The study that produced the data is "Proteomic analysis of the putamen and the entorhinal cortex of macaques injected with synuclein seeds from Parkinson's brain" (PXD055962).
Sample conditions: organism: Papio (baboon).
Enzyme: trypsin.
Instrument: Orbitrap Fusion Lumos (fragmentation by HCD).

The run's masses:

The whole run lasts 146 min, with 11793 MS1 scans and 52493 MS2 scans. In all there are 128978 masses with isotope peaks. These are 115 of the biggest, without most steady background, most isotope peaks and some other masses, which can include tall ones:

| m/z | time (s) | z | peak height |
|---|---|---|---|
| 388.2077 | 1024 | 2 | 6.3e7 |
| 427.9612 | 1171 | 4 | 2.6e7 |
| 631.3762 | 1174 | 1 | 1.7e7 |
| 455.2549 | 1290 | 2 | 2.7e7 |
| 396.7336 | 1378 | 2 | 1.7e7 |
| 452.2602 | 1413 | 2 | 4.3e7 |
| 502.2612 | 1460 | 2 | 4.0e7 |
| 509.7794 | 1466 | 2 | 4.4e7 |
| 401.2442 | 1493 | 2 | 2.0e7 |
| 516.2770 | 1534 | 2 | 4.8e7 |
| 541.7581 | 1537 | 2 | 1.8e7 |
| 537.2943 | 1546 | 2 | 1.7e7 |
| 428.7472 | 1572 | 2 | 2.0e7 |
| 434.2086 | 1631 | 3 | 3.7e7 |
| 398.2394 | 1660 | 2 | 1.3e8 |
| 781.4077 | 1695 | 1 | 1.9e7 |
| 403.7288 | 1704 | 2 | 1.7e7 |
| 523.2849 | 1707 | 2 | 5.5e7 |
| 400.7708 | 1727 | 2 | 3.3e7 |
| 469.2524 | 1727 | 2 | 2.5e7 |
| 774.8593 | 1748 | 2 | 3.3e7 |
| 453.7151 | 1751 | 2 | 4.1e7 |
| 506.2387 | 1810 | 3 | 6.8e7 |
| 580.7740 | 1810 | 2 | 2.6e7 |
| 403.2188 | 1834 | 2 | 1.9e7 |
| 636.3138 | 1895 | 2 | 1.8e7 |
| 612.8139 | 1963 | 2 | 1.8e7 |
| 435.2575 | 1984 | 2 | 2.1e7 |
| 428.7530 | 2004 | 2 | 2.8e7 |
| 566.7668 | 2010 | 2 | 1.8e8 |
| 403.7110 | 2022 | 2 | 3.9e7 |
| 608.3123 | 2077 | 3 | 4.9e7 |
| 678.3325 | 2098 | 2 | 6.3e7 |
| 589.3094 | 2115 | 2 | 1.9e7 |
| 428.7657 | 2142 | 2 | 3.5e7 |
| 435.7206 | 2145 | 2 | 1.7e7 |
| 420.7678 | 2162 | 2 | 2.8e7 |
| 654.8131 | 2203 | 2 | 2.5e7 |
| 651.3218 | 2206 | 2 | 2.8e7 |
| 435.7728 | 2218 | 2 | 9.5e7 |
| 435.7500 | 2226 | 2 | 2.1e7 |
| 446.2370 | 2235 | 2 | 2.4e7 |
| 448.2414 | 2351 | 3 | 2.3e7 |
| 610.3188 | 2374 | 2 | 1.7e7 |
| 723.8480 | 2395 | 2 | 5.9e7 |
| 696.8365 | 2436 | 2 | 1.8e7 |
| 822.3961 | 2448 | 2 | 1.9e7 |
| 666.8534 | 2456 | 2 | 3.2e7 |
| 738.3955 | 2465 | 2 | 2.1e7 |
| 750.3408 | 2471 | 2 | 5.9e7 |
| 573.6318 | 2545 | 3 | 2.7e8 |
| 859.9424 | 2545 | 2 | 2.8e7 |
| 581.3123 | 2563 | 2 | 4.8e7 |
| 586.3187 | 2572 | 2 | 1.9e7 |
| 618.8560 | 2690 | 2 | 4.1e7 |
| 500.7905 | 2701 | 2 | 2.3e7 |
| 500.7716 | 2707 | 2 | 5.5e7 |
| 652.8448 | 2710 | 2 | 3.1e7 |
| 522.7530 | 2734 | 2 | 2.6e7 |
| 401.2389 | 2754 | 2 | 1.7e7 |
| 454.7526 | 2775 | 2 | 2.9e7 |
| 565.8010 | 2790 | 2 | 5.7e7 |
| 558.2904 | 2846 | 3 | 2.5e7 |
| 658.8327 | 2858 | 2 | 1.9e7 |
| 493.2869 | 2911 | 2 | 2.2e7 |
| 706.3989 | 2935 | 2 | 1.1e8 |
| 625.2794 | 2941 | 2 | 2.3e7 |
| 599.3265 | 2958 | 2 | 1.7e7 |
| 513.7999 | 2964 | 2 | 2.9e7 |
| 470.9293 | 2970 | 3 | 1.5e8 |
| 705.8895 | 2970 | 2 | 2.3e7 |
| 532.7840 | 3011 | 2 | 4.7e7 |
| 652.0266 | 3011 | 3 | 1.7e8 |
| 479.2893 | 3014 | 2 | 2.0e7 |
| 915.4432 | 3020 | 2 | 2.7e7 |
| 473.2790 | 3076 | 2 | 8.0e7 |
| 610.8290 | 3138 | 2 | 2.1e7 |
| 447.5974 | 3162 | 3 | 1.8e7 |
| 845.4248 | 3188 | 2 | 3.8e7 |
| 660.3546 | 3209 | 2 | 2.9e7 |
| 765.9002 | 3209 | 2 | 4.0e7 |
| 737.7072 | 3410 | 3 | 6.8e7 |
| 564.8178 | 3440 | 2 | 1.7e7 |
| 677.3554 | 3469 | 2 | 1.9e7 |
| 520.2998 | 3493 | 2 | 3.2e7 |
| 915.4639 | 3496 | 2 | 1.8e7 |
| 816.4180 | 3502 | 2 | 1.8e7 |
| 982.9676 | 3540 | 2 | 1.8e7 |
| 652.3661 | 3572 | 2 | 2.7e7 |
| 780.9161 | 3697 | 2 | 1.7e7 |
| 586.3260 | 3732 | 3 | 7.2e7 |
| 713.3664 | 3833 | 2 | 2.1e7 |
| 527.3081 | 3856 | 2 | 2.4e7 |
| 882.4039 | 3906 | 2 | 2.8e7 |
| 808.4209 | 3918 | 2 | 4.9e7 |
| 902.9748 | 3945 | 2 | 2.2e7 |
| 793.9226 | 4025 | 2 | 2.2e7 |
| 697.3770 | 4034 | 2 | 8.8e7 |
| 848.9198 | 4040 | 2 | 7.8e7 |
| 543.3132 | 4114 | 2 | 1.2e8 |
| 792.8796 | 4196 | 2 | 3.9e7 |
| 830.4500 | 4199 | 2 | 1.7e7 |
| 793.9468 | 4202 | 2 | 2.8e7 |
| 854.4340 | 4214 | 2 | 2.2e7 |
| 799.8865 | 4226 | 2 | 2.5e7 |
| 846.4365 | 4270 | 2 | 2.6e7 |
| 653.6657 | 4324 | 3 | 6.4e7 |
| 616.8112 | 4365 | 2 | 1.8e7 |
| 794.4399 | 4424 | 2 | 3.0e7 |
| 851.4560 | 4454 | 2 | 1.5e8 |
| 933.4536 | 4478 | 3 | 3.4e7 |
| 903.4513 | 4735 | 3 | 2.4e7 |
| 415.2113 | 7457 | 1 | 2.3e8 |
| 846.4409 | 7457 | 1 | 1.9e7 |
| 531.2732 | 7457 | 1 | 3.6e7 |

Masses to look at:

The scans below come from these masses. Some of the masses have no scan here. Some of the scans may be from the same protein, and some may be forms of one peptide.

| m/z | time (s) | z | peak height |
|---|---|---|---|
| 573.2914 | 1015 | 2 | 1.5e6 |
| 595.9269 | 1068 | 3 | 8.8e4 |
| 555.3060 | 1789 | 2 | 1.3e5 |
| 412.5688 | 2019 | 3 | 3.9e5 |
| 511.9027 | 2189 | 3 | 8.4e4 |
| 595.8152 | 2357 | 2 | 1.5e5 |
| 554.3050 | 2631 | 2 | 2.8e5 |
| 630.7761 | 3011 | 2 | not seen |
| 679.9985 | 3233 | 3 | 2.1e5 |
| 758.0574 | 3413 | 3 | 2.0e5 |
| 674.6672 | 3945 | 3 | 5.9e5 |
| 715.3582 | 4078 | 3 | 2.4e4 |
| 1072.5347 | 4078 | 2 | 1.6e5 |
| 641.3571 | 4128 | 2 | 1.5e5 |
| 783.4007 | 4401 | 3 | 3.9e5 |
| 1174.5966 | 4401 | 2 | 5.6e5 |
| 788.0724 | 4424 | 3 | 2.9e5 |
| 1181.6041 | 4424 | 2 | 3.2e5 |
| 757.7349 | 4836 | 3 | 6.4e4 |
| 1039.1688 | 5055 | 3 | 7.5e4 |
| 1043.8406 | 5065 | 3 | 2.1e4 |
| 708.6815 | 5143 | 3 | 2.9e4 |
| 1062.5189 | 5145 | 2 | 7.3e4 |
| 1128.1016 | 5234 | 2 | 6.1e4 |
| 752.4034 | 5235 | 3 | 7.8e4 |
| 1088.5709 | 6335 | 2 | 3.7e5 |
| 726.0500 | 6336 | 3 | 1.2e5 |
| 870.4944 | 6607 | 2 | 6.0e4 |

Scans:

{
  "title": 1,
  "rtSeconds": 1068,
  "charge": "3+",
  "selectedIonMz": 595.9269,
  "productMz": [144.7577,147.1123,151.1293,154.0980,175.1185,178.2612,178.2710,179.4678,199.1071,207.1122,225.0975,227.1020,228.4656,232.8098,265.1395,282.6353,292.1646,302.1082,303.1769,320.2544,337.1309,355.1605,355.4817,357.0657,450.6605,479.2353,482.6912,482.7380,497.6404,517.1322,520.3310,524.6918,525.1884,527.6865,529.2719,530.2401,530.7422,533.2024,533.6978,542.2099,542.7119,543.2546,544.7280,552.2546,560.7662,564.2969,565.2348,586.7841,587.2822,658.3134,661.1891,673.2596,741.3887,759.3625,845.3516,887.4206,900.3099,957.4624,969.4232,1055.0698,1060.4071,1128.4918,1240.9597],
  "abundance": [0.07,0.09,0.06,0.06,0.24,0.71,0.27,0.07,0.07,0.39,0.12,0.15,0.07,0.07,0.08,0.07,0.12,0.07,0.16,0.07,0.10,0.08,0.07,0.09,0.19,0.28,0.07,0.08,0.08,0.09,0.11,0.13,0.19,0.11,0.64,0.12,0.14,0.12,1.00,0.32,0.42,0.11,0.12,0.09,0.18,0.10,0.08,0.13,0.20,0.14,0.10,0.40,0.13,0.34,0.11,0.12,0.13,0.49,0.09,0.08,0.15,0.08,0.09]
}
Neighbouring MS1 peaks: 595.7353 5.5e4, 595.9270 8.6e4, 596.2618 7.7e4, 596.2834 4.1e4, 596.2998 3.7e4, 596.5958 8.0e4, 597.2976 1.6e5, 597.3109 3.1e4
Explained peaks: [(175.1185, "y1"), (225.0975, "b2"), (265.1395, "y4²⁺"), (303.1769, "y2"), (337.1309, "b6²⁺"), (355.1605, "internal PEQ"), (529.2719, "y4"), (658.3134, "y5"), (673.2596, "b6"), (759.3625, "y6"), (887.4206, "y7")]
Candidate: SHATM[Oxidation]EPEQTEPEQR
Estimated confidence: 0.99
From: Microtubule-associated protein 1A (Predicted) (MAP1A, A9X1B4, Papio anubis)

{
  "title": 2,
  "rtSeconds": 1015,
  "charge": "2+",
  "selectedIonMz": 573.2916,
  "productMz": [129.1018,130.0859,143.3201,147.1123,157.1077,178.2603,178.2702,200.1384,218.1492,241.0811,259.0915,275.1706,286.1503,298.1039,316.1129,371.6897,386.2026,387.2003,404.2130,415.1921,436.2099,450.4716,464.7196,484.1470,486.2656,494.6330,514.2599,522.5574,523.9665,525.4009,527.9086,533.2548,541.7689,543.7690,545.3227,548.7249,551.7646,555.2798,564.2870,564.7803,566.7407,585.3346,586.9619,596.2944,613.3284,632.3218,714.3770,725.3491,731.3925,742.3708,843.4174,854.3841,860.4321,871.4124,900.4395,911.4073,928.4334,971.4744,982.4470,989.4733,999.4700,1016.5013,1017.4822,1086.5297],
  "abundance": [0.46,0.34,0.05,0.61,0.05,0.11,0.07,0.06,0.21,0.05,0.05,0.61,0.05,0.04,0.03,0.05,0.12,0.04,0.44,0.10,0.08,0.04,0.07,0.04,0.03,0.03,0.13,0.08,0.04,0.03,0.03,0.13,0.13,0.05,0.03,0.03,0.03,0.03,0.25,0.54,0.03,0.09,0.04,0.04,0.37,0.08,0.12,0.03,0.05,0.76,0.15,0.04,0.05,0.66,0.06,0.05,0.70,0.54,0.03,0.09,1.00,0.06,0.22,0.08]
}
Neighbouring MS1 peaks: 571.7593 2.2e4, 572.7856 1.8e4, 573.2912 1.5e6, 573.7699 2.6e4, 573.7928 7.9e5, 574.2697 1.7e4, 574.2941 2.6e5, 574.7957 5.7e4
Explained peaks: [(129.1018, "y1-H2O"), (130.0859, "y1-NH3"), (147.1123, "y1"), (200.1384, "y2-H2O"), (218.1492, "y2"), (241.0811, "internal EE-H2O"), (259.0915, "internal EE"), (275.1706, "y3"), (286.1503, "b2"), (298.1039, "internal EEG-H2O"), (316.1129, "internal EEG"), (371.6897, "b6²⁺"), (386.2026, "y4-H2O"), (387.2003, "a3"), (404.2130, "y4"), (415.1921, "b3"), (436.2099, "b7²⁺"), (464.7196, "b8²⁺"), (486.2656, "a4"), (514.2599, "b4"), (533.2548, "y5"), (564.2870, "precursor-H2O²⁺"), (564.7803, "precursor-NH3²⁺"), (585.3346, "a5"), (613.3284, "b5"), (632.3218, "y6"), (714.3770, "a6"), (725.3491, "b6-NH3"), (731.3925, "y7"), (742.3708, "b6"), (843.4174, "a7"), (854.3841, "b7-NH3"), (860.4321, "y8"), (871.4124, "b7"), (900.4395, "a8"), (911.4073, "b8-NH3"), (928.4334, "b8"), (971.4744, "a9"), (982.4470, "b9-NH3"), (989.4733, "y9"), (999.4700, "b9")]
Candidate: REEVVEEGAK
Estimated confidence: 0.99
From: Microtubule-associated protein 1A (Predicted) (MAP1A, A9X1B4, Papio anubis)

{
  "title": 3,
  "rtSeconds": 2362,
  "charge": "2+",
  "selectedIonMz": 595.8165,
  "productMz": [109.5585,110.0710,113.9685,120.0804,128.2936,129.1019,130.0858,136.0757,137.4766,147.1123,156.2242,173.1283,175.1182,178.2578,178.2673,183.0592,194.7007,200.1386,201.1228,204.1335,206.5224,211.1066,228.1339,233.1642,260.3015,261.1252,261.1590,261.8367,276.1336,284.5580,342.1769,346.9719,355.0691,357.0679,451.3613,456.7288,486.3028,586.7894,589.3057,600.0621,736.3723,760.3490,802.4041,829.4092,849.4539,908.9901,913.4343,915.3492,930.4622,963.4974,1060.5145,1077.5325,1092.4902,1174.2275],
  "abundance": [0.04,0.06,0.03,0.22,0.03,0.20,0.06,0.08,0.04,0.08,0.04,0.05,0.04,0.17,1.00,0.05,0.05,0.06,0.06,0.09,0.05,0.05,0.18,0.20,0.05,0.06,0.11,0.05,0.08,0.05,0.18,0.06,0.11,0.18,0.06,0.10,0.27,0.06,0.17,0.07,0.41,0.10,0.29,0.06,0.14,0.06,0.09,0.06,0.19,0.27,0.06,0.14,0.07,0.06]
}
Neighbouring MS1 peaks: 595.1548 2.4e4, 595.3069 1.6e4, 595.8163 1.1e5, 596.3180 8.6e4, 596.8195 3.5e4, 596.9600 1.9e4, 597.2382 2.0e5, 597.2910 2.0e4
Explained peaks: [(120.0804, "immonium F"), (175.1182, "y1"), (200.1386, "a2"), (211.1066, "b2-NH3"), (228.1339, "b2"), (342.1769, "b3"), (589.3057, "y5"), (736.3723, "y6"), (849.4539, "y7"), (963.4974, "y8"), (1060.5145, "y9-NH3"), (1077.5325, "y9")]
Candidate: INNLFNTQAR
Estimated confidence: 0.99
From: Sphingomyelin phosphodiesterase 3 (SMPD3, A0A096NPI5, Papio anubis)

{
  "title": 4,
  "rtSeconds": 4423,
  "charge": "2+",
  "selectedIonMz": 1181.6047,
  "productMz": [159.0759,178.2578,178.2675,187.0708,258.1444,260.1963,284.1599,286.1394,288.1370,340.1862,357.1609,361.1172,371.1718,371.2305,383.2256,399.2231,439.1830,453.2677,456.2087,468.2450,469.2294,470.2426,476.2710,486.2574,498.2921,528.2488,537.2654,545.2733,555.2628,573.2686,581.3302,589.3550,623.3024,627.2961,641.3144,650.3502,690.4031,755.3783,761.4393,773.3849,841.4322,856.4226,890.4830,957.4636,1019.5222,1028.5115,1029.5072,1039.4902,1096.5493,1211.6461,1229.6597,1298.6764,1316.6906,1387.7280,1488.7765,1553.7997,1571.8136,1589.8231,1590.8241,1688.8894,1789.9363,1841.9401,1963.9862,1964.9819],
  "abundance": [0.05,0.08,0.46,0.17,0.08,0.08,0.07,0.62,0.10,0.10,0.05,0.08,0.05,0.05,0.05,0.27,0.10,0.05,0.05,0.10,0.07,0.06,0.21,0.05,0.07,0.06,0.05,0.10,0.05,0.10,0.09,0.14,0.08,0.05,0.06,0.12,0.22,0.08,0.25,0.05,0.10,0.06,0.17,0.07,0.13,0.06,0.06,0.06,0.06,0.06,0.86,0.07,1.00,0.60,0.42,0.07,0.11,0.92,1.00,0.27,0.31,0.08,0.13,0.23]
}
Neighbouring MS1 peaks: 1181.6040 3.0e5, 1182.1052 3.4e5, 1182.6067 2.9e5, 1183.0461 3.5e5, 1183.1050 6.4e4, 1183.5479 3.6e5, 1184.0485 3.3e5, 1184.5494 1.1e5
Explained peaks: [(159.0759, "a2"), (187.0708, "b2"), (258.1444, "a3"), (260.1963, "y2"), (286.1394, "b3"), (288.1370, "internal LC[Propionamide]"), (340.1862, "internal PLE"), (371.2305, "y3-H2O"), (399.2231, "b4"), (469.2294, "internal PLEE"), (476.2710, "y4"), (545.2733, "a5"), (555.2628, "b5-H2O"), (573.2686, "b5"), (589.3550, "y5"), (641.3144, "internal PLEEAT"), (690.4031, "y6"), (755.3783, "b7-H2O"), (761.4393, "y7"), (773.3849, "b7"), (856.4226, "b8-H2O"), (890.4830, "y8"), (957.4636, "b9-H2O"), (1019.5222, "y9"), (1028.5115, "b10-H2O"), (1029.5072, "b10-H2O M+1"), (1211.6461, "y11-H2O"), (1229.6597, "y11"), (1298.6764, "y12-H2O"), (1316.6906, "y12"), (1387.7280, "y13"), (1488.7765, "y14"), (1571.8136, "y15-H2O"), (1589.8231, "y15"), (1590.8241, "y15 M+1"), (1688.8894, "y16"), (1789.9363, "y17"), (1963.9862, "y18"), (1964.9819, "y18 M+1")]
Candidate: GEVLC[Propionamide]TVTTASPLEEATLSELK
Estimated confidence: 0.90
From: ATP synthase peripheral stalk subunit OSCP, mitochondrial (A0A096NJ86, Papio anubis)

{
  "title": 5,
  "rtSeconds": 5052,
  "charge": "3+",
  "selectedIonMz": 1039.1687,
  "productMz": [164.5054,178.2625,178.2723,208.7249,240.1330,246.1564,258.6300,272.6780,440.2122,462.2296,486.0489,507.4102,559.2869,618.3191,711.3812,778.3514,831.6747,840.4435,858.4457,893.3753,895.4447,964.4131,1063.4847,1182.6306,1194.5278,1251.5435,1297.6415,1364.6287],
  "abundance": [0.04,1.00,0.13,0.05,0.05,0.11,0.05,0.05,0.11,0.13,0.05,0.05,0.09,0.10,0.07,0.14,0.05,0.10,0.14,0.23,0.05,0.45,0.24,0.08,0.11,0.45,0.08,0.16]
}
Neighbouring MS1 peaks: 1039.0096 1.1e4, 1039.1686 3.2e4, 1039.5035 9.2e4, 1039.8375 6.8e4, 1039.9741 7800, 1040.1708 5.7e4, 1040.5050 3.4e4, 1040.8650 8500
Explained peaks: [(240.1330, "internal PAA"), (246.1564, "y2"), (440.2122, "internal PVQD"), (462.2296, "y4"), (559.2869, "internal PAAATF"), (618.3191, "y6"), (711.3812, "b7"), (778.3514, "y7"), (840.4435, "b8-H2O"), (858.4457, "b8"), (893.3753, "y8"), (964.4131, "y9"), (1063.4847, "y10"), (1182.6306, "b11"), (1194.5278, "y11"), (1251.5435, "y12"), (1297.6415, "b12"), (1364.6287, "y13")]
Candidate: WLPAAATFPVQDPASGAALGMVADC[Carbamidomethyl]GVSEAR
Estimated confidence: 0.90
From: Succinate-semialdehyde dehydrogenase (ALDH5A1, A0A096NLC1, Papio anubis)

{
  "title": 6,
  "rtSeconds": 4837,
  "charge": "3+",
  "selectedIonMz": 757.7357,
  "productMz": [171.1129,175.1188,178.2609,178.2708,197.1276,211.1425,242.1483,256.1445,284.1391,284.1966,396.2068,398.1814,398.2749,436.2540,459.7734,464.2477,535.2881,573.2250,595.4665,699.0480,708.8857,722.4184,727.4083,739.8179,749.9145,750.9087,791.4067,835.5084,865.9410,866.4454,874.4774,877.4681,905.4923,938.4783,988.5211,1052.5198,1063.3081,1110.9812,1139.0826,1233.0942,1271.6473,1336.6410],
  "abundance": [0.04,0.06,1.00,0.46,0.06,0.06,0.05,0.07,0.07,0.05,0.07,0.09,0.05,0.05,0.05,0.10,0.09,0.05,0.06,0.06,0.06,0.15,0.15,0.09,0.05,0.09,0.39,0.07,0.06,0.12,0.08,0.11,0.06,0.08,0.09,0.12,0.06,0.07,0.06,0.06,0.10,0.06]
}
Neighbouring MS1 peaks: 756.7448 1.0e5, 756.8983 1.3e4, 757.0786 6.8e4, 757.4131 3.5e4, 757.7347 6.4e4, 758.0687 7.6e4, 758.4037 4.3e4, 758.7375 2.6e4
Explained peaks: [(175.1188, "y1"), (242.1483, "internal VAA"), (284.1966, "internal AVI"), (396.2068, "y7²⁺"), (398.1814, "internal PWN"), (464.2477, "b5-NH3"), (535.2881, "b6-NH3"), (722.4184, "b8"), (727.4083, "y7-CH4SO"), (791.4067, "y7"), (835.5084, "b9"), (874.4774, "y8-CH4SO"), (938.4783, "y8"), (988.5211, "y9-CH4SO"), (1052.5198, "y9"), (1271.6473, "y11-CH4SO")]
Candidate: QPVGVAAVITPWNFPSAM[Oxidation]ITR
Estimated confidence: 0.90
From: Succinate-semialdehyde dehydrogenase (ALDH5A1, A0A096NLC1, Papio anubis)

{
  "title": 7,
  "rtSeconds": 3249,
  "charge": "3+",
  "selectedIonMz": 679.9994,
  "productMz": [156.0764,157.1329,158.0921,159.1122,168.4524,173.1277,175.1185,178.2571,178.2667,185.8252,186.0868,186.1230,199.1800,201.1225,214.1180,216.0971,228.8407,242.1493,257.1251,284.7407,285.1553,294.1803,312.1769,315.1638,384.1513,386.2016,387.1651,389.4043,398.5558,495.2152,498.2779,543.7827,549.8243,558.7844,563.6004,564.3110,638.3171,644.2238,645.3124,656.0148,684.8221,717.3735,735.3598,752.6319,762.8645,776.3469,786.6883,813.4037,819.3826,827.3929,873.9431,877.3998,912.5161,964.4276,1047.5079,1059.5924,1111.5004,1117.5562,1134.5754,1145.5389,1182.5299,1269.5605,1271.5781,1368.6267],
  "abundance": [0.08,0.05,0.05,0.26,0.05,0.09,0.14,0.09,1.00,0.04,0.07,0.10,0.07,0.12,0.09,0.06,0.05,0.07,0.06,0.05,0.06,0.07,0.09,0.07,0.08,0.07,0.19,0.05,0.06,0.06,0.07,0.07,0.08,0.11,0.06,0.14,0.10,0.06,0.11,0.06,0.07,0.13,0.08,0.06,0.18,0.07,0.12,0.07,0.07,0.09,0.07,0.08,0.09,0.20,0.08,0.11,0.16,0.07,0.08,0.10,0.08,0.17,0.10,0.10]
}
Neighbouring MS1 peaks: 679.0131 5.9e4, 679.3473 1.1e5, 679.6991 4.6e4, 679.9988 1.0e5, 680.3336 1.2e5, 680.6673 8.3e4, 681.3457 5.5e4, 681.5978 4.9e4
Explained peaks: [(158.0921, "y1-NH3"), (173.1277, "a2"), (175.1185, "y1"), (201.1225, "b2"), (257.1251, "internal AQG"), (285.1553, "internal QGV"), (312.1769, "y2"), (315.1638, "b3"), (386.2016, "b4"), (498.2779, "y4"), (645.3124, "y5"), (684.8221, "y12²⁺"), (762.8645, "y14²⁺"), (776.3469, "y6"), (813.4037, "y7-CH4SO"), (877.3998, "y7"), (964.4276, "y8"), (1111.5004, "y9"), (1182.5299, "y10"), (1269.5605, "y11"), (1368.6267, "y12")]
Candidate: LSNAQGVVSAFSTMM[Oxidation]SVHR
Estimated confidence: 0.95
From: ATP synthase peripheral stalk subunit OSCP, mitochondrial (A0A096NJ86, Papio anubis)

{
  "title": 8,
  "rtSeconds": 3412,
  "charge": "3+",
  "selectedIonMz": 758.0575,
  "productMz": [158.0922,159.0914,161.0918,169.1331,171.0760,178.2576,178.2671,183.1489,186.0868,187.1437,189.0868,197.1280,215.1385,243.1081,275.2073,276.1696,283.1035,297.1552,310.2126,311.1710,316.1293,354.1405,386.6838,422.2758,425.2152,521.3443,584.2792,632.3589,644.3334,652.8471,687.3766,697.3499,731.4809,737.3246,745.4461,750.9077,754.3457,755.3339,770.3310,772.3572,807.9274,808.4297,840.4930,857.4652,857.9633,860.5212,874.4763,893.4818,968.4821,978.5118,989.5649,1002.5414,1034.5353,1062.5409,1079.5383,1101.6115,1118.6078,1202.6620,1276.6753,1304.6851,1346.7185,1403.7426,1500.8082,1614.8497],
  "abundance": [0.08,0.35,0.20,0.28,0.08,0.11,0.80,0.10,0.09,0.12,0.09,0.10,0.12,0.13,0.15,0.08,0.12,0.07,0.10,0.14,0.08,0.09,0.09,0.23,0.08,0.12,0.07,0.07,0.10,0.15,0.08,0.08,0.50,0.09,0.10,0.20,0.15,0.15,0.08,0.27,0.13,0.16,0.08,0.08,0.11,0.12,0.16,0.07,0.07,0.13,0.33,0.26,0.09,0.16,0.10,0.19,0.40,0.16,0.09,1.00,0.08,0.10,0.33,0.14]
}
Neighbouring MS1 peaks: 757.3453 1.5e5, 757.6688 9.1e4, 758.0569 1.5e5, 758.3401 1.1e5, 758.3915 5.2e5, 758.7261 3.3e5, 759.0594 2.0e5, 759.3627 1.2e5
Explained peaks: [(158.0922, "internal QG-CO"), (159.0914, "immonium W"), (161.0918, "a2"), (169.1331, "internal PV-CO"), (171.0760, "b2-H2O"), (186.0868, "internal QG"), (189.0868, "b2"), (197.1280, "internal PV"), (243.1081, "internal GNA"), (275.2073, "y2"), (276.1696, "internal FK"), (310.2126, "internal PIV"), (311.1710, "internal VNP"), (316.1293, "internal WE"), (422.2758, "y3"), (521.3443, "y4"), (644.3334, "y10-NH3²⁺"), (652.8471, "y10²⁺"), (731.4809, "y6"), (750.9077, "y12²⁺"), (754.3457, "b8-H2O"), (755.3339, "b8-NH3"), (770.3310, "internal PVWEEE"), (772.3572, "b8"), (807.9274, "y13²⁺"), (808.4297, "y13²⁺ M+1"), (857.4652, "y14²⁺"), (857.9633, "y14²⁺ M+1"), (860.5212, "y7"), (968.4821, "b10"), (978.5118, "y17²⁺"), (989.5649, "y8"), (1118.6078, "y9"), (1304.6851, "y10"), (1403.7426, "y11"), (1500.8082, "y12"), (1614.8497, "y13")]
Candidate: TSQGNAVNPVWEEEPIVFKK
Estimated confidence: 0.99
From: 1-phosphatidylinositol 4,5-bisphosphate phosphodiesterase (PLCB1, A0A096NVH5, Papio anubis)

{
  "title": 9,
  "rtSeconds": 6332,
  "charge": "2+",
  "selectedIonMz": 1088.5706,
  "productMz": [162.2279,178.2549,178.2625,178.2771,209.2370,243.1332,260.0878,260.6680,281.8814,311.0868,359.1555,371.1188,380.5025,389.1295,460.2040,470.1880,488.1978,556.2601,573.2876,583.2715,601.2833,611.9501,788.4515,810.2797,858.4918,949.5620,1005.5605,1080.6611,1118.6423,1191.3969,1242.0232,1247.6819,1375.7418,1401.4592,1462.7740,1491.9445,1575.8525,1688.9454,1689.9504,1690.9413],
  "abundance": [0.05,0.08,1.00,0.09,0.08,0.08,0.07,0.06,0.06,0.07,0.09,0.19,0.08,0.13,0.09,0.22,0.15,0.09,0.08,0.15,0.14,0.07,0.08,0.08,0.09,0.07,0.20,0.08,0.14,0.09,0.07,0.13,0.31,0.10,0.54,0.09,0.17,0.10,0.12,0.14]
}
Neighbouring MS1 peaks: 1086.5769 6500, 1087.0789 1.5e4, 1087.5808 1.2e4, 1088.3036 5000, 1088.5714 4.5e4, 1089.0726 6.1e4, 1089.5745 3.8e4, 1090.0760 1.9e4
Explained peaks: [(243.1332, "internal EI"), (260.0878, "internal SGD"), (359.1555, "internal SGDV"), (371.1188, "b4-H2O"), (389.1295, "b4"), (460.2040, "a5"), (470.1880, "b5-H2O"), (488.1978, "b5"), (573.2876, "a6"), (583.2715, "b6-H2O"), (601.2833, "b6"), (858.4918, "y8"), (1005.5605, "y9"), (1118.6423, "y10"), (1247.6819, "y11"), (1375.7418, "y13"), (1462.7740, "y14"), (1575.8525, "y15"), (1688.9454, "y16"), (1689.9504, "y16 M+1"), (1690.9413, "y16 M+2")]
Candidate: ESGDVLLSGAEIFAELGEVIK
Estimated confidence: 0.90
From: Ketimine reductase mu-crystallin (CRYM, A0A096NHA3, Papio anubis)

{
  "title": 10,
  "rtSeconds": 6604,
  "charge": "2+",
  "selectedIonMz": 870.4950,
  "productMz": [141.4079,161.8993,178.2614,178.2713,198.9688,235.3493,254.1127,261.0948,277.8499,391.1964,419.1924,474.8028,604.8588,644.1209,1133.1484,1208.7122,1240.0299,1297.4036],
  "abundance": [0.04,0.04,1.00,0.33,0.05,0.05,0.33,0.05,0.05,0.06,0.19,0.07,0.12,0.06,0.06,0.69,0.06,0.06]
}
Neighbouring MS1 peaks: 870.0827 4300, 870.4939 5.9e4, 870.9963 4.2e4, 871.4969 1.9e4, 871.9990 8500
Explained peaks: [(254.1127, "b2-H2O"), (391.1964, "a3"), (419.1924, "b3"), (604.8588, "y11²⁺"), (1208.7122, "y11")]
Candidate: [Acetyl]-TQFLPPNLLALFAPR
Estimated confidence: 0.60
From: U1 small nuclear ribonucleoprotein 70 kDa (SNRNP70, A0A0A0MXK3, Papio anubis), if the peptide is right

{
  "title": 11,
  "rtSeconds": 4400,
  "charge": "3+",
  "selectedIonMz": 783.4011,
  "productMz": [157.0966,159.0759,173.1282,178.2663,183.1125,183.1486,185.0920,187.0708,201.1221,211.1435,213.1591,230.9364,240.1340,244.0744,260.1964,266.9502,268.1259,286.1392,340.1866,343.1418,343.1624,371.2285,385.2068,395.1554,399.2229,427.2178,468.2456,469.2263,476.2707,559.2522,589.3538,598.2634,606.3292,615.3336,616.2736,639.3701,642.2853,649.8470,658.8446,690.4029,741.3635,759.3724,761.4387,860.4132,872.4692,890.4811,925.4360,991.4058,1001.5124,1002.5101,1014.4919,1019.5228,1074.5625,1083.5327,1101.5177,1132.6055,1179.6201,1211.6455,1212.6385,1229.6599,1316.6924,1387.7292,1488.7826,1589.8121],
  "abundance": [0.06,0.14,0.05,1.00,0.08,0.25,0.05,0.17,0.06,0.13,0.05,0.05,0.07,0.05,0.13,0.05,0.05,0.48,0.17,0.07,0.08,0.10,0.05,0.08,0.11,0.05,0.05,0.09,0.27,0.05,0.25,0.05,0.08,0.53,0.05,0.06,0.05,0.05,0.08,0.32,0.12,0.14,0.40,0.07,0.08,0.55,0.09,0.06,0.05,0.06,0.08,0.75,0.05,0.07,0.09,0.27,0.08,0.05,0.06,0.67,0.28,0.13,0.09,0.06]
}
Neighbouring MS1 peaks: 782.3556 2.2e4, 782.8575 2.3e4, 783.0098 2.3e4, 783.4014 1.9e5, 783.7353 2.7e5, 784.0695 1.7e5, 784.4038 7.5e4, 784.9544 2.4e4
Against scan 4, the neutral mass is about 14.01 Da lighter. Recurring here: that scan's y7, y8, y9, y11, y12, y13, y14 and y15. Shifted by that mass: scan 4's b5 to 559.2522, b7 to 759.3724.
Explained peaks: [(157.0966, "internal SP-CO"), (159.0759, "a2"), (173.1282, "internal TV-CO"), (183.1125, "internal TV-H2O"), (183.1486, "internal PL-CO"), (185.0920, "internal SP"), (187.0708, "b2"), (201.1221, "internal TV"), (211.1435, "internal PL"), (213.1591, "internal VL"), (260.1964, "y2"), (268.1259, "b3-H2O"), (286.1392, "b3"), (340.1866, "internal PLE"), (371.2285, "y3-H2O"), (399.2229, "b4"), (427.2178, "internal SPLE"), (469.2263, "internal PLEE"), (476.2707, "y4"), (559.2522, "b5"), (589.3538, "y5"), (606.3292, "y11-H2O²⁺"), (615.3336, "y11²⁺"), (642.2853, "b6-H2O"), (649.8470, "y12-H2O²⁺"), (658.8446, "y12²⁺"), (690.4029, "y6"), (741.3635, "b7-H2O"), (759.3724, "b7"), (761.4387, "y7"), (860.4132, "b8"), (872.4692, "y8-H2O"), (890.4811, "y8"), (1001.5124, "y9-H2O"), (1002.5101, "y9-H2O M+1"), (1014.4919, "b10-H2O"), (1019.5228, "y9"), (1101.5177, "b11-H2O"), (1132.6055, "y10"), (1211.6455, "y11-H2O"), (1212.6385, "y11-NH3"), (1229.6599, "y11"), (1316.6924, "y12"), (1387.7292, "y13"), (1488.7826, "y14"), (1589.8121, "y15")]
Candidate: GEVLC[Carbamidomethyl]TVTTASPLEEATLSELK
Estimated confidence: 0.99
From: ATP synthase peripheral stalk subunit OSCP, mitochondrial (A0A096NJ86, Papio anubis)

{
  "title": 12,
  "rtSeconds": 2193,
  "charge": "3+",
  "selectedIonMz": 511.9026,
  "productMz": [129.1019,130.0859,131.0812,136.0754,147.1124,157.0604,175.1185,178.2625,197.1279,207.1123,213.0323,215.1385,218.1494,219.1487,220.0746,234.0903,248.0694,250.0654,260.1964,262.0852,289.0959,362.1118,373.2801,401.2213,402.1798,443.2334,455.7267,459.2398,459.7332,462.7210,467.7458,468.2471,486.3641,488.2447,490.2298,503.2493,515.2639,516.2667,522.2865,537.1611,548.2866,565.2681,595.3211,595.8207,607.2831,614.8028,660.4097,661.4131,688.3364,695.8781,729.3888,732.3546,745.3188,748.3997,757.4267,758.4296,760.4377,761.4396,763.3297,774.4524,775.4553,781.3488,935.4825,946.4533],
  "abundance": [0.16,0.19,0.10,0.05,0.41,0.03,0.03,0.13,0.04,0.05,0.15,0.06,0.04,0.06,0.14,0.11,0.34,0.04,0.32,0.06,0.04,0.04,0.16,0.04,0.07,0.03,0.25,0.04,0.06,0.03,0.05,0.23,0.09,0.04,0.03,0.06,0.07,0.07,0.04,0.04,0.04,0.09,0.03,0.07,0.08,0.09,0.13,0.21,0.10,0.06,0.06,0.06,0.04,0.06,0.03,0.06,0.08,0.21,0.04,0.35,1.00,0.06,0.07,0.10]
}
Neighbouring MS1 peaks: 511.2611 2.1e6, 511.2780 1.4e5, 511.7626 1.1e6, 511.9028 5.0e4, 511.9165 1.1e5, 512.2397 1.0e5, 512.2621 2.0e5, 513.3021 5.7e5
Explained peaks: [(129.1019, "y1-H2O"), (130.0859, "y1-NH3"), (147.1124, "y1"), (763.3297, "b7-H2O"), (781.3488, "b7")]
Candidate: EHTTQSPWASDFK
Estimated confidence: 0.60
From: Microtubule-associated protein 1A (Predicted) (MAP1A, A9X1B4, Papio anubis), if the peptide is right

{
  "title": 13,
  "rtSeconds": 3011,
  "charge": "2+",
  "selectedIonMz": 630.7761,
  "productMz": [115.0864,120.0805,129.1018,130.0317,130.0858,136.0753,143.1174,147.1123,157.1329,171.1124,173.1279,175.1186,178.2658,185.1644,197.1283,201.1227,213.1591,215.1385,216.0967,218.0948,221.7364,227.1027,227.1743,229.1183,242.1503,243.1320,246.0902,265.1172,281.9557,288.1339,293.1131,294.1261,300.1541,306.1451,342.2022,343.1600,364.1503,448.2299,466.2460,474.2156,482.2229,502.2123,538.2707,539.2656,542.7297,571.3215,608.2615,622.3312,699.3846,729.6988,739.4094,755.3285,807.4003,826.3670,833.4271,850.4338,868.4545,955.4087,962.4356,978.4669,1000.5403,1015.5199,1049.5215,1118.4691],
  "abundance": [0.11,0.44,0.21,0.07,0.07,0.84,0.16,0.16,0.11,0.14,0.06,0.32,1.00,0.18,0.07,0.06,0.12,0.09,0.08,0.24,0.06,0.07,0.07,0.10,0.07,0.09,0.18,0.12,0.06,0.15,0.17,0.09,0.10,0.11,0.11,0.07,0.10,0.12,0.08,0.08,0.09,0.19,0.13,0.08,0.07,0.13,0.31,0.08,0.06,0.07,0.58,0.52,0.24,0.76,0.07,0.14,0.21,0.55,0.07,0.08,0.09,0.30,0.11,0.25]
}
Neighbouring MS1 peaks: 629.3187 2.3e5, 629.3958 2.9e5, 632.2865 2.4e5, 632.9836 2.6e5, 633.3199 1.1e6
Explained peaks: [(115.0864, "a2"), (120.0805, "immonium F"), (136.0753, "immonium Y"), (175.1186, "y1"), (288.1339, "b3-H2O"), (306.1451, "b3"), (364.1503, "internal AYE"), (448.2299, "y3"), (608.2615, "y4"), (755.3285, "y5"), (826.3670, "y6"), (955.4087, "y7"), (1118.4691, "y8")]
Candidate: AAYEAFC[Carbamidomethyl]SWR
Estimated confidence: 0.99
From: Succinate-semialdehyde dehydrogenase (ALDH5A1, A0A096NLC1, Papio anubis)

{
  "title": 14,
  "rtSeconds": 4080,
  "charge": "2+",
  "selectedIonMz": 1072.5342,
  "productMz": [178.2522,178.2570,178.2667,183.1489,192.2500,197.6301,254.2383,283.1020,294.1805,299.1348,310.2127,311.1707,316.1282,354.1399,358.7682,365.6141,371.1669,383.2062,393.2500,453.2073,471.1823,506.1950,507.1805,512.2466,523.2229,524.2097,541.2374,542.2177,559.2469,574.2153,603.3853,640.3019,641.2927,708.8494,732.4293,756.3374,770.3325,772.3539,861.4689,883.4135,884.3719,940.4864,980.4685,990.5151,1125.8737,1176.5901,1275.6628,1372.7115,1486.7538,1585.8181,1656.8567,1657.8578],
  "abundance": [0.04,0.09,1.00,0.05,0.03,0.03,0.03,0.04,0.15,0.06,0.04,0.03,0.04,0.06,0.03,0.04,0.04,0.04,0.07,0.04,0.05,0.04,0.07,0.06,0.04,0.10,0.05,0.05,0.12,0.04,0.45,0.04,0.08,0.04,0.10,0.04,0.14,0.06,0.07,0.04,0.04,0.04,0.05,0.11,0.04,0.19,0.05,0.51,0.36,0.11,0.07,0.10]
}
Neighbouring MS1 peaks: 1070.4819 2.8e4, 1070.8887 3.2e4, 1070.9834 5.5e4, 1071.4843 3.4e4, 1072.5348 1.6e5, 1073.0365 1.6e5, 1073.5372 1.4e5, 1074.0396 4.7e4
Relative to scan 8, this peptide measures about 128.10 Da lighter. Recurring here: scan 8's b8. Moved by the same mass: that scan's y3 to 294.1805 (y2 here), y4 to 393.2500 (y3 here), y6 to 603.3853 (y5 here), y7 to 732.4293 (y6 here), y8 to 861.4689 (y7 here).
Explained peaks: [(294.1805, "y2"), (299.1348, "b3-H2O"), (310.2127, "internal PIV"), (311.1707, "internal VNP"), (316.1282, "internal WE"), (371.1669, "internal QGNA"), (383.2062, "internal PVW"), (393.2500, "y3"), (471.1823, "b5-NH3"), (512.2466, "internal PVWE"), (541.2374, "b6-H2O"), (542.2177, "b6-NH3"), (559.2469, "b6"), (574.2153, "internal WEEE"), (603.3853, "y5"), (640.3019, "b7-H2O"), (641.2927, "b7-NH3"), (732.4293, "y6"), (770.3325, "internal PVWEEE"), (772.3539, "b8"), (861.4689, "y7"), (990.5151, "y8"), (1176.5901, "y9"), (1275.6628, "y10"), (1372.7115, "y11"), (1486.7538, "y12"), (1585.8181, "y13"), (1656.8567, "y14"), (1657.8578, "y14 M+1")]
Candidate: TSQGNAVNPVWEEEPIVFK
Estimated confidence: 0.99
From: 1-phosphatidylinositol 4,5-bisphosphate phosphodiesterase (PLCB1, A0A096NVH5, Papio anubis)

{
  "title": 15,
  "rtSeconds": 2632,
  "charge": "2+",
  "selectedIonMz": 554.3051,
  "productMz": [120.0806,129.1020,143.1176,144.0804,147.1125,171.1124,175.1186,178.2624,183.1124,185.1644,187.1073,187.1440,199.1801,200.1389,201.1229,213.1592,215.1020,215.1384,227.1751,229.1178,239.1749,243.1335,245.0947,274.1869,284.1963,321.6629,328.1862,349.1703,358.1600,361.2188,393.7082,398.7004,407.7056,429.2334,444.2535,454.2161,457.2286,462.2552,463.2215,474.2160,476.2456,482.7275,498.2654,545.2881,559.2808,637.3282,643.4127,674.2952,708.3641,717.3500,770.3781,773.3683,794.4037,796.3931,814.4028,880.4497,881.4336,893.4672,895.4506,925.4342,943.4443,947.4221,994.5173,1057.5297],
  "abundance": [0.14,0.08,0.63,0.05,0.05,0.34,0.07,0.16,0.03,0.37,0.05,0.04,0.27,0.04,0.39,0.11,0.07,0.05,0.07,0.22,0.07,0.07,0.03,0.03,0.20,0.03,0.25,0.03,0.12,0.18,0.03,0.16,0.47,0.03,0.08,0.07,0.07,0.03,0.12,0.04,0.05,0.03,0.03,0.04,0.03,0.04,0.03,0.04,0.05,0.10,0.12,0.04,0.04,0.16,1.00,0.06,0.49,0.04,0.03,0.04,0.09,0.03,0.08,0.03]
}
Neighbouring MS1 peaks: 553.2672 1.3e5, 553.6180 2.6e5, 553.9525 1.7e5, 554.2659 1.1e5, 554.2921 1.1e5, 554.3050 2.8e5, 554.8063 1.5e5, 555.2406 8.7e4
Explained peaks: [(120.0806, "immonium F"), (129.1020, "y1-H2O"), (147.1125, "y1"), (199.1801, "a2"), (227.1751, "b2"), (349.1703, "y3"), (462.2552, "y4"), (794.4037, "y7"), (881.4336, "y8"), (994.5173, "y9")]
Candidate: IISGQFLSDK
Estimated confidence: 0.99
From: 1-phosphatidylinositol 4,5-bisphosphate phosphodiesterase (PLCB1, A0A096NVH5, Papio anubis)

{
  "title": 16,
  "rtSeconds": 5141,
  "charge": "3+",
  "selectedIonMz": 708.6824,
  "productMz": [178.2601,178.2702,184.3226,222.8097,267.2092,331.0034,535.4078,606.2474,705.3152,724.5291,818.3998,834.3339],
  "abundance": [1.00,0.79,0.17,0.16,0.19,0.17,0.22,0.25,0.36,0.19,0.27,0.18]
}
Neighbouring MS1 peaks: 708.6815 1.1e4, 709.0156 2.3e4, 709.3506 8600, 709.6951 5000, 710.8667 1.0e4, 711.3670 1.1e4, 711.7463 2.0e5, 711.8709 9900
Explained peaks: [(606.2474, "y6"), (705.3152, "y7"), (818.3998, "y8")]
Candidate: GDSALFAVNGFNILVDGGSDR
Estimated confidence: 0.60
From: Microtubule-associated protein 1A (Predicted) (MAP1A, A9X1B4, Papio anubis), if the peptide is right

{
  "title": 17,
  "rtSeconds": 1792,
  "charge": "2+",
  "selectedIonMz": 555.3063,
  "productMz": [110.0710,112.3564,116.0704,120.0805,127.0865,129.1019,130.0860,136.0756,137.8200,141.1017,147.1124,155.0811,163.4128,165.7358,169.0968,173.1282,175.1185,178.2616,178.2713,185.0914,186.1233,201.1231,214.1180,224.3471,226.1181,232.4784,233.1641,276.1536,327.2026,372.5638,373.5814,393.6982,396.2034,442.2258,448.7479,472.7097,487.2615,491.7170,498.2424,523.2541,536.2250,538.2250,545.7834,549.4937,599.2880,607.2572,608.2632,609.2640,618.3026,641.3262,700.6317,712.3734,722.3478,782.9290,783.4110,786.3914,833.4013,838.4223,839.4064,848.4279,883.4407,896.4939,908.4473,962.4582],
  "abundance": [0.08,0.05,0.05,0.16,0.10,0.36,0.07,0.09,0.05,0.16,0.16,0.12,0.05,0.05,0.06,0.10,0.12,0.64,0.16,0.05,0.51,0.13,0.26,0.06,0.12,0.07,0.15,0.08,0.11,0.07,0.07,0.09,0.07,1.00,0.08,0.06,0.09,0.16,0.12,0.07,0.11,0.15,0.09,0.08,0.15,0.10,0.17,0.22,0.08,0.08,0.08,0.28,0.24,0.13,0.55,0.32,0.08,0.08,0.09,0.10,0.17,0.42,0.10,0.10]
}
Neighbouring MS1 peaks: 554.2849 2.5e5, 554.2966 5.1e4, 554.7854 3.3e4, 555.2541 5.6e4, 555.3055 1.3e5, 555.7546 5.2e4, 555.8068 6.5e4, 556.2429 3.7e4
Explained peaks: [(110.0710, "immonium H"), (175.1185, "y1"), (186.1233, "a2"), (214.1180, "b2"), (327.2026, "b3"), (448.7479, "y8²⁺"), (498.2424, "y4"), (599.2880, "y5"), (712.3734, "y6"), (783.4110, "y7"), (896.4939, "y8")]
Candidate: NVLALTHEGR
Estimated confidence: 0.99
From: Prostaglandin F2 receptor negative regulator (PTGFRN, A0A096MMI8, Papio anubis)

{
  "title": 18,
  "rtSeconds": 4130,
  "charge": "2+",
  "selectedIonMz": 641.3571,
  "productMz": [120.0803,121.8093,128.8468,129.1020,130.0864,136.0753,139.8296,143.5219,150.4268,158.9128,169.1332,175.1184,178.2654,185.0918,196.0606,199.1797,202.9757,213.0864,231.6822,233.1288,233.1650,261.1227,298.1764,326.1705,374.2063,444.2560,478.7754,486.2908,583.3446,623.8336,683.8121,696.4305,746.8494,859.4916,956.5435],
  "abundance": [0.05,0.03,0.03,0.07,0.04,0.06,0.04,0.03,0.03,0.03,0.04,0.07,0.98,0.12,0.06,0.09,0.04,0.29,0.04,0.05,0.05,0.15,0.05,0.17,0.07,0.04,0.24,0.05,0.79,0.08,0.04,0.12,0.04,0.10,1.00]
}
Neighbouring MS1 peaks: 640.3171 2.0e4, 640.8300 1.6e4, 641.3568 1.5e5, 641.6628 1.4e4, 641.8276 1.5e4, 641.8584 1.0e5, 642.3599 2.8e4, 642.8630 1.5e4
Explained peaks: [(129.1020, "y1-H2O"), (130.0864, "y1-NH3"), (136.0753, "immonium Y"), (185.0918, "a2"), (213.0864, "b2"), (233.1288, "internal PY-CO"), (261.1227, "internal PY"), (298.1764, "a3"), (326.1705, "b3"), (374.2063, "internal IPY"), (478.7754, "y8²⁺"), (486.2908, "y4"), (583.3446, "y5"), (696.4305, "y6"), (859.4916, "y7"), (956.5435, "y8")]
Candidate: DPIPYLPPLEK
Estimated confidence: 0.99
From: U1 small nuclear ribonucleoprotein 70 kDa (SNRNP70, A0A0A0MXK3, Papio anubis)

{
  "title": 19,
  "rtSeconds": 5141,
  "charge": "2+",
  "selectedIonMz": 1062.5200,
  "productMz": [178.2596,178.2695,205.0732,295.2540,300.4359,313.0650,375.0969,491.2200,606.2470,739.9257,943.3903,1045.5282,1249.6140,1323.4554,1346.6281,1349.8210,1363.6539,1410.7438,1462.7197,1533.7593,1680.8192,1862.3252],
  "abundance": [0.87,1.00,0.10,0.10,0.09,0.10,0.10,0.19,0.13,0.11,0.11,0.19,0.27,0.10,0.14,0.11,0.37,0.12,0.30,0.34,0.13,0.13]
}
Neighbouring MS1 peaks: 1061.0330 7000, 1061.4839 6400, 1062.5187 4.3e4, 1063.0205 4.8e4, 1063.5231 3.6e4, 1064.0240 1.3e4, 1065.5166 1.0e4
Explained peaks: [(491.2200, "y5"), (606.2470, "y6"), (1045.5282, "y10"), (1249.6140, "y12"), (1346.6281, "y13-NH3"), (1363.6539, "y13"), (1462.7197, "y14"), (1533.7593, "y15"), (1680.8192, "y16")]
Candidate: GDSALFAVNGFNILVDGGSDR
Estimated confidence: 0.90
From: Microtubule-associated protein 1A (Predicted) (MAP1A, A9X1B4, Papio anubis)

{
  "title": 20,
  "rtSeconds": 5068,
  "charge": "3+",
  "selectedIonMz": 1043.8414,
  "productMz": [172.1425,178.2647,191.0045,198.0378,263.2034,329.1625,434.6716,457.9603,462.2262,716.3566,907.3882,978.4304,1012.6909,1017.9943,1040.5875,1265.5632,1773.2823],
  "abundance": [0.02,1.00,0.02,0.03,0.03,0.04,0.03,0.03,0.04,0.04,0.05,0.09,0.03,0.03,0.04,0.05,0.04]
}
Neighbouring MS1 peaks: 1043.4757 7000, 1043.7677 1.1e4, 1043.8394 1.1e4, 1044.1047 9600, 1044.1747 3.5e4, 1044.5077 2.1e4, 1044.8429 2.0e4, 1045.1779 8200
Explained peaks: no assignments
Candidate: not identified

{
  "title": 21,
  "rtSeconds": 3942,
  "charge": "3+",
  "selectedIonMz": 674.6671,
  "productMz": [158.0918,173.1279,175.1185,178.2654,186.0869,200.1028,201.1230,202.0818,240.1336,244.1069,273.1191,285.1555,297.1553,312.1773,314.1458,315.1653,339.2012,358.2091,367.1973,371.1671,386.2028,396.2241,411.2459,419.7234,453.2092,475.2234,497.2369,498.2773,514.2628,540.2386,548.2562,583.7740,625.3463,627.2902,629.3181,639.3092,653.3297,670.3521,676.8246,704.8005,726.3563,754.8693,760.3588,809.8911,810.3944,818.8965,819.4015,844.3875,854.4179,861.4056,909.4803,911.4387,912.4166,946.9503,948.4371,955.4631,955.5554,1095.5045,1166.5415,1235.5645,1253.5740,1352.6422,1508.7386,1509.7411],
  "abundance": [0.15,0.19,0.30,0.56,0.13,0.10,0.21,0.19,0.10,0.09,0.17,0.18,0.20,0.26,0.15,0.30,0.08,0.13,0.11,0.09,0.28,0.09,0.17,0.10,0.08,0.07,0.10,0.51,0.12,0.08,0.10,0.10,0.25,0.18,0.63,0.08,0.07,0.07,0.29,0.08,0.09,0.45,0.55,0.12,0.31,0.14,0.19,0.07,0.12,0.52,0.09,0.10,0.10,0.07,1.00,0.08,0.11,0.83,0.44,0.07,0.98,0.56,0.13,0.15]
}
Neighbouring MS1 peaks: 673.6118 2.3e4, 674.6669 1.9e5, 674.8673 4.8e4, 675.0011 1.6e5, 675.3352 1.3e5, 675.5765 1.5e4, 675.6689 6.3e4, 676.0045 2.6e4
Compared with scan 7, this peptide measures about 16.00 Da lighter. Recurring here: that scan's b2, b3, b4, y1, y2 and y4. Moved by the same mass: that scan's y5 to 629.3181, y6 to 760.3588, y7 to 861.4056, y8 to 948.4371, y9 to 1095.5045.
Explained peaks: [(158.0918, "y1-NH3"), (173.1279, "a2"), (175.1185, "y1"), (186.0869, "internal NA"), (200.1028, "internal AQ"), (201.1230, "b2"), (202.0818, "internal SN"), (273.1191, "internal SNA"), (285.1555, "internal QGV"), (297.1553, "b3-H2O"), (312.1773, "y2"), (314.1458, "internal NAQ"), (315.1653, "b3"), (358.2091, "a4"), (371.1671, "internal NAQG"), (386.2028, "b4"), (411.2459, "y3"), (497.2369, "b5-NH3"), (498.2773, "y4"), (514.2628, "b5"), (548.2562, "y9²⁺"), (583.7740, "y10²⁺"), (627.2902, "y11²⁺"), (629.3181, "y5"), (653.3297, "b7-NH3"), (670.3521, "b7"), (676.8246, "y12²⁺"), (726.3563, "y13²⁺"), (754.8693, "y14²⁺"), (760.3588, "y6"), (809.8911, "y15-H2O²⁺"), (818.8965, "y15²⁺"), (819.4015, "y15²⁺ M+1"), (854.4179, "y16²⁺"), (861.4056, "y7"), (909.4803, "b10-H2O"), (911.4387, "y17²⁺"), (948.4371, "y8"), (1095.5045, "y9"), (1166.5415, "y10"), (1235.5645, "y11-H2O"), (1253.5740, "y11"), (1352.6422, "y12"), (1508.7386, "y14"), (1509.7411, "y14 M+1")]
Candidate: LSNAQGVVSAFSTMMSVHR
Estimated confidence: 0.99
From: ATP synthase peripheral stalk subunit OSCP, mitochondrial (A0A096NJ86, Papio anubis)

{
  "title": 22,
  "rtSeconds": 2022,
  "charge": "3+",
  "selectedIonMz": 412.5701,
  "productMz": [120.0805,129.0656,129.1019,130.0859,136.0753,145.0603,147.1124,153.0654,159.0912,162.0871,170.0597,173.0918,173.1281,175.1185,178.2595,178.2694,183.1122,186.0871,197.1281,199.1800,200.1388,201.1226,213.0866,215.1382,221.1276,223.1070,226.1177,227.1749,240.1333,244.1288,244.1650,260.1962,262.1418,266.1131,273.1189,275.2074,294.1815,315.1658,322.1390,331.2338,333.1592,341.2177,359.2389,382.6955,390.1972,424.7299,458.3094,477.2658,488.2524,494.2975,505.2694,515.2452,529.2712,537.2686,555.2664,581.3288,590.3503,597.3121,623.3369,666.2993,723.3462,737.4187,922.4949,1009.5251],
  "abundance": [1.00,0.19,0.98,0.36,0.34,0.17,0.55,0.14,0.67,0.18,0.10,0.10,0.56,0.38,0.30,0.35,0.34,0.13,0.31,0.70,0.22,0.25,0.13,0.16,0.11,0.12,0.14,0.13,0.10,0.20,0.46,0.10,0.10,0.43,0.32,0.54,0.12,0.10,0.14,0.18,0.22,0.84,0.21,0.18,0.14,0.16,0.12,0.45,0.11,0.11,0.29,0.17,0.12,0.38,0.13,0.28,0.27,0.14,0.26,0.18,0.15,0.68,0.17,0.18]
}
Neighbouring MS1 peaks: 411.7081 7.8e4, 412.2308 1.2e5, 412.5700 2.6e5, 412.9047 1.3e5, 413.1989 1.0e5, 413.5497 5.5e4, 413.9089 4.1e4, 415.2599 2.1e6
Compared with scan 15, the neutral mass is about 128.09 Da heavier. Recurring here: scan 15's b2 and y1. Moved by the same mass: scan 15's y3 to 477.2658 (y4 here), y4 to 590.3503 (y5 here), y7 to 922.4949 (y8 here), y8 to 1009.5251 (y9 here).
Explained peaks: [(120.0805, "immonium F"), (129.1019, "y1-H2O"), (130.0859, "y1-NH3"), (147.1124, "y1"), (199.1800, "a2"), (227.1749, "b2"), (273.1189, "internal SGQ"), (275.2074, "y2"), (424.7299, "y7-NH3²⁺"), (477.2658, "y4"), (505.2694, "y9²⁺"), (590.3503, "y5"), (737.4187, "y6"), (922.4949, "y8"), (1009.5251, "y9")]
Candidate: IISGQFLSDKK
Estimated confidence: 0.99
From: 1-phosphatidylinositol 4,5-bisphosphate phosphodiesterase (PLCB1, A0A096NVH5, Papio anubis)
Probable co-eluting peptide: KDAEAWFNEK [z=3] - b2 244.1288, b3 315.1658, y3 390.1972, b5 515.2452, y4 537.2686, y5 723.3462

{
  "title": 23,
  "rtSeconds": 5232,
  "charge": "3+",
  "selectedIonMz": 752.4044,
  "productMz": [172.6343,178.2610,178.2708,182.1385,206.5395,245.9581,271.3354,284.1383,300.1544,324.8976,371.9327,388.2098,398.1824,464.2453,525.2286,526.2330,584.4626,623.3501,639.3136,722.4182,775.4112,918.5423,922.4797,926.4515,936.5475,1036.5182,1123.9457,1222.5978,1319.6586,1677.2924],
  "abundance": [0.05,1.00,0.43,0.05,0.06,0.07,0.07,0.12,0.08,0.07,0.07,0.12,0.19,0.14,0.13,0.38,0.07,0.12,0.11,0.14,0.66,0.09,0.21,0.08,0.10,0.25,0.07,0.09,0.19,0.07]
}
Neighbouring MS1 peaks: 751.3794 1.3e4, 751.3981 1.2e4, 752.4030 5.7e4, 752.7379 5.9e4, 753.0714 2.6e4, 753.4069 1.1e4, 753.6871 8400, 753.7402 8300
Against scan 6, this peptide measures about 15.99 Da lighter. The peaks in common include scan 6's b8. Shifted by that mass, divided by the ion's charge: that scan's y7 to 775.4112, y7²⁺ to 388.2098, y8 to 922.4797, y9 to 1036.5182.
Explained peaks: [(284.1383, "internal PW"), (388.2098, "y7²⁺"), (398.1824, "internal PWN"), (464.2453, "b5-NH3"), (623.3501, "b7"), (722.4182, "b8"), (775.4112, "y7"), (918.5423, "b10-H2O"), (922.4797, "y8"), (936.5475, "b10"), (1036.5182, "y9"), (1222.5978, "y10"), (1319.6586, "y11")]
Candidate: QPVGVAAVITPWNFPSAMITR
Estimated confidence: 0.90
From: Succinate-semialdehyde dehydrogenase (ALDH5A1, A0A096NLC1, Papio anubis)

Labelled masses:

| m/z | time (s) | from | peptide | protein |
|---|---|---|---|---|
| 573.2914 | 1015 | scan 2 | REEVVEEGAK | MAP1A |
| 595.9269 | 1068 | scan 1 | SHATM[Oxidation]EPEQTEPEQR | MAP1A |
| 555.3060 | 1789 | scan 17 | NVLALTHEGR | PTGFRN |
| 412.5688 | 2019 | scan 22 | IISGQFLSDKK | PLCB1 |
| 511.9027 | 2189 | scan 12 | EHTTQSPWASDFK (uncertain) | MAP1A, if the peptide is right |
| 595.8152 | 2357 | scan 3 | INNLFNTQAR | SMPD3 |
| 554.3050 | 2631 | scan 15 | IISGQFLSDK | PLCB1 |
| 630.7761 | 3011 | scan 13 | AAYEAFC[Carbamidomethyl]SWR | ALDH5A1 |
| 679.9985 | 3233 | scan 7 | LSNAQGVVSAFSTMM[Oxidation]SVHR | ATP synthase peripheral stalk subunit OSCP, mitochondrial (A0A096NJ86) |
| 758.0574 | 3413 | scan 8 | TSQGNAVNPVWEEEPIVFKK | PLCB1 |
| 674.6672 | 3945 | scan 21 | LSNAQGVVSAFSTMMSVHR | ATP synthase peripheral stalk subunit OSCP, mitochondrial (A0A096NJ86) |
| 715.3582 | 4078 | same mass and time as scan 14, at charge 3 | TSQGNAVNPVWEEEPIVFK | PLCB1 |
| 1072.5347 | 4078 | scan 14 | TSQGNAVNPVWEEEPIVFK | PLCB1 |
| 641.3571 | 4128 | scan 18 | DPIPYLPPLEK | SNRNP70 |
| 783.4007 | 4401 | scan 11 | GEVLC[Carbamidomethyl]TVTTASPLEEATLSELK | ATP synthase peripheral stalk subunit OSCP, mitochondrial (A0A096NJ86) |
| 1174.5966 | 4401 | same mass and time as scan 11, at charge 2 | GEVLC[Carbamidomethyl]TVTTASPLEEATLSELK | ATP synthase peripheral stalk subunit OSCP, mitochondrial (A0A096NJ86) |
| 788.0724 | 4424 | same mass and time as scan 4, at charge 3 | GEVLC[Propionamide]TVTTASPLEEATLSELK | ATP synthase peripheral stalk subunit OSCP, mitochondrial (A0A096NJ86) |
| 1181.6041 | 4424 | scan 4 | GEVLC[Propionamide]TVTTASPLEEATLSELK | ATP synthase peripheral stalk subunit OSCP, mitochondrial (A0A096NJ86) |
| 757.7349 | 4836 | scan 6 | QPVGVAAVITPWNFPSAM[Oxidation]ITR | ALDH5A1 |
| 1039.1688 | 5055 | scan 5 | WLPAAATFPVQDPASGAALGMVADC[Carbamidomethyl]GVSEAR | ALDH5A1 |
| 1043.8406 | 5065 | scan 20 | not assigned | - |
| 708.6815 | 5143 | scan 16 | GDSALFAVNGFNILVDGGSDR (uncertain) | MAP1A, if the peptide is right |
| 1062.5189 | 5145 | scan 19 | GDSALFAVNGFNILVDGGSDR | MAP1A |
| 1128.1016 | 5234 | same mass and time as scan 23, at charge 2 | QPVGVAAVITPWNFPSAMITR | ALDH5A1 |
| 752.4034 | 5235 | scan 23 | QPVGVAAVITPWNFPSAMITR | ALDH5A1 |
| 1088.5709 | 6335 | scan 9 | ESGDVLLSGAEIFAELGEVIK | CRYM |
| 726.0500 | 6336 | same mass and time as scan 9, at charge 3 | ESGDVLLSGAEIFAELGEVIK | CRYM |
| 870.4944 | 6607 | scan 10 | [Acetyl]-TQFLPPNLLALFAPR (uncertain) | SNRNP70, if the peptide is right |

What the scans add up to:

- Scans 1, 2 and 19: 3 peptides of Microtubule-associated protein 1A (Predicted) (MAP1A, A9X1B4, Papio anubis). These scans cover residues 48-68, 337-346 and 1955-1969 of its 2818 residues. Scans 12 and 16 may belong here too.
- Scans 4, 7, 11 and 21: 2 peptides of ATP synthase peripheral stalk subunit OSCP, mitochondrial (A0A096NJ86, Papio anubis). These scans cover residues 118-158 of its 213 residues.
- Scans 5, 6, 13 and 23: 3 peptides of Succinate-semialdehyde dehydrogenase (ALDH5A1, A0A096NLC1, Papio anubis). These scans cover residues 69-99, 104-113 and 193-213 of its 535 residues.
- Scans 8, 14, 15 and 22: 4 peptides of 1-phosphatidylinositol 4,5-bisphosphate phosphodiesterase (PLCB1, A0A096NVH5, Papio anubis). These scans cover residues 682-692 and 717-736 of its 1216 residues.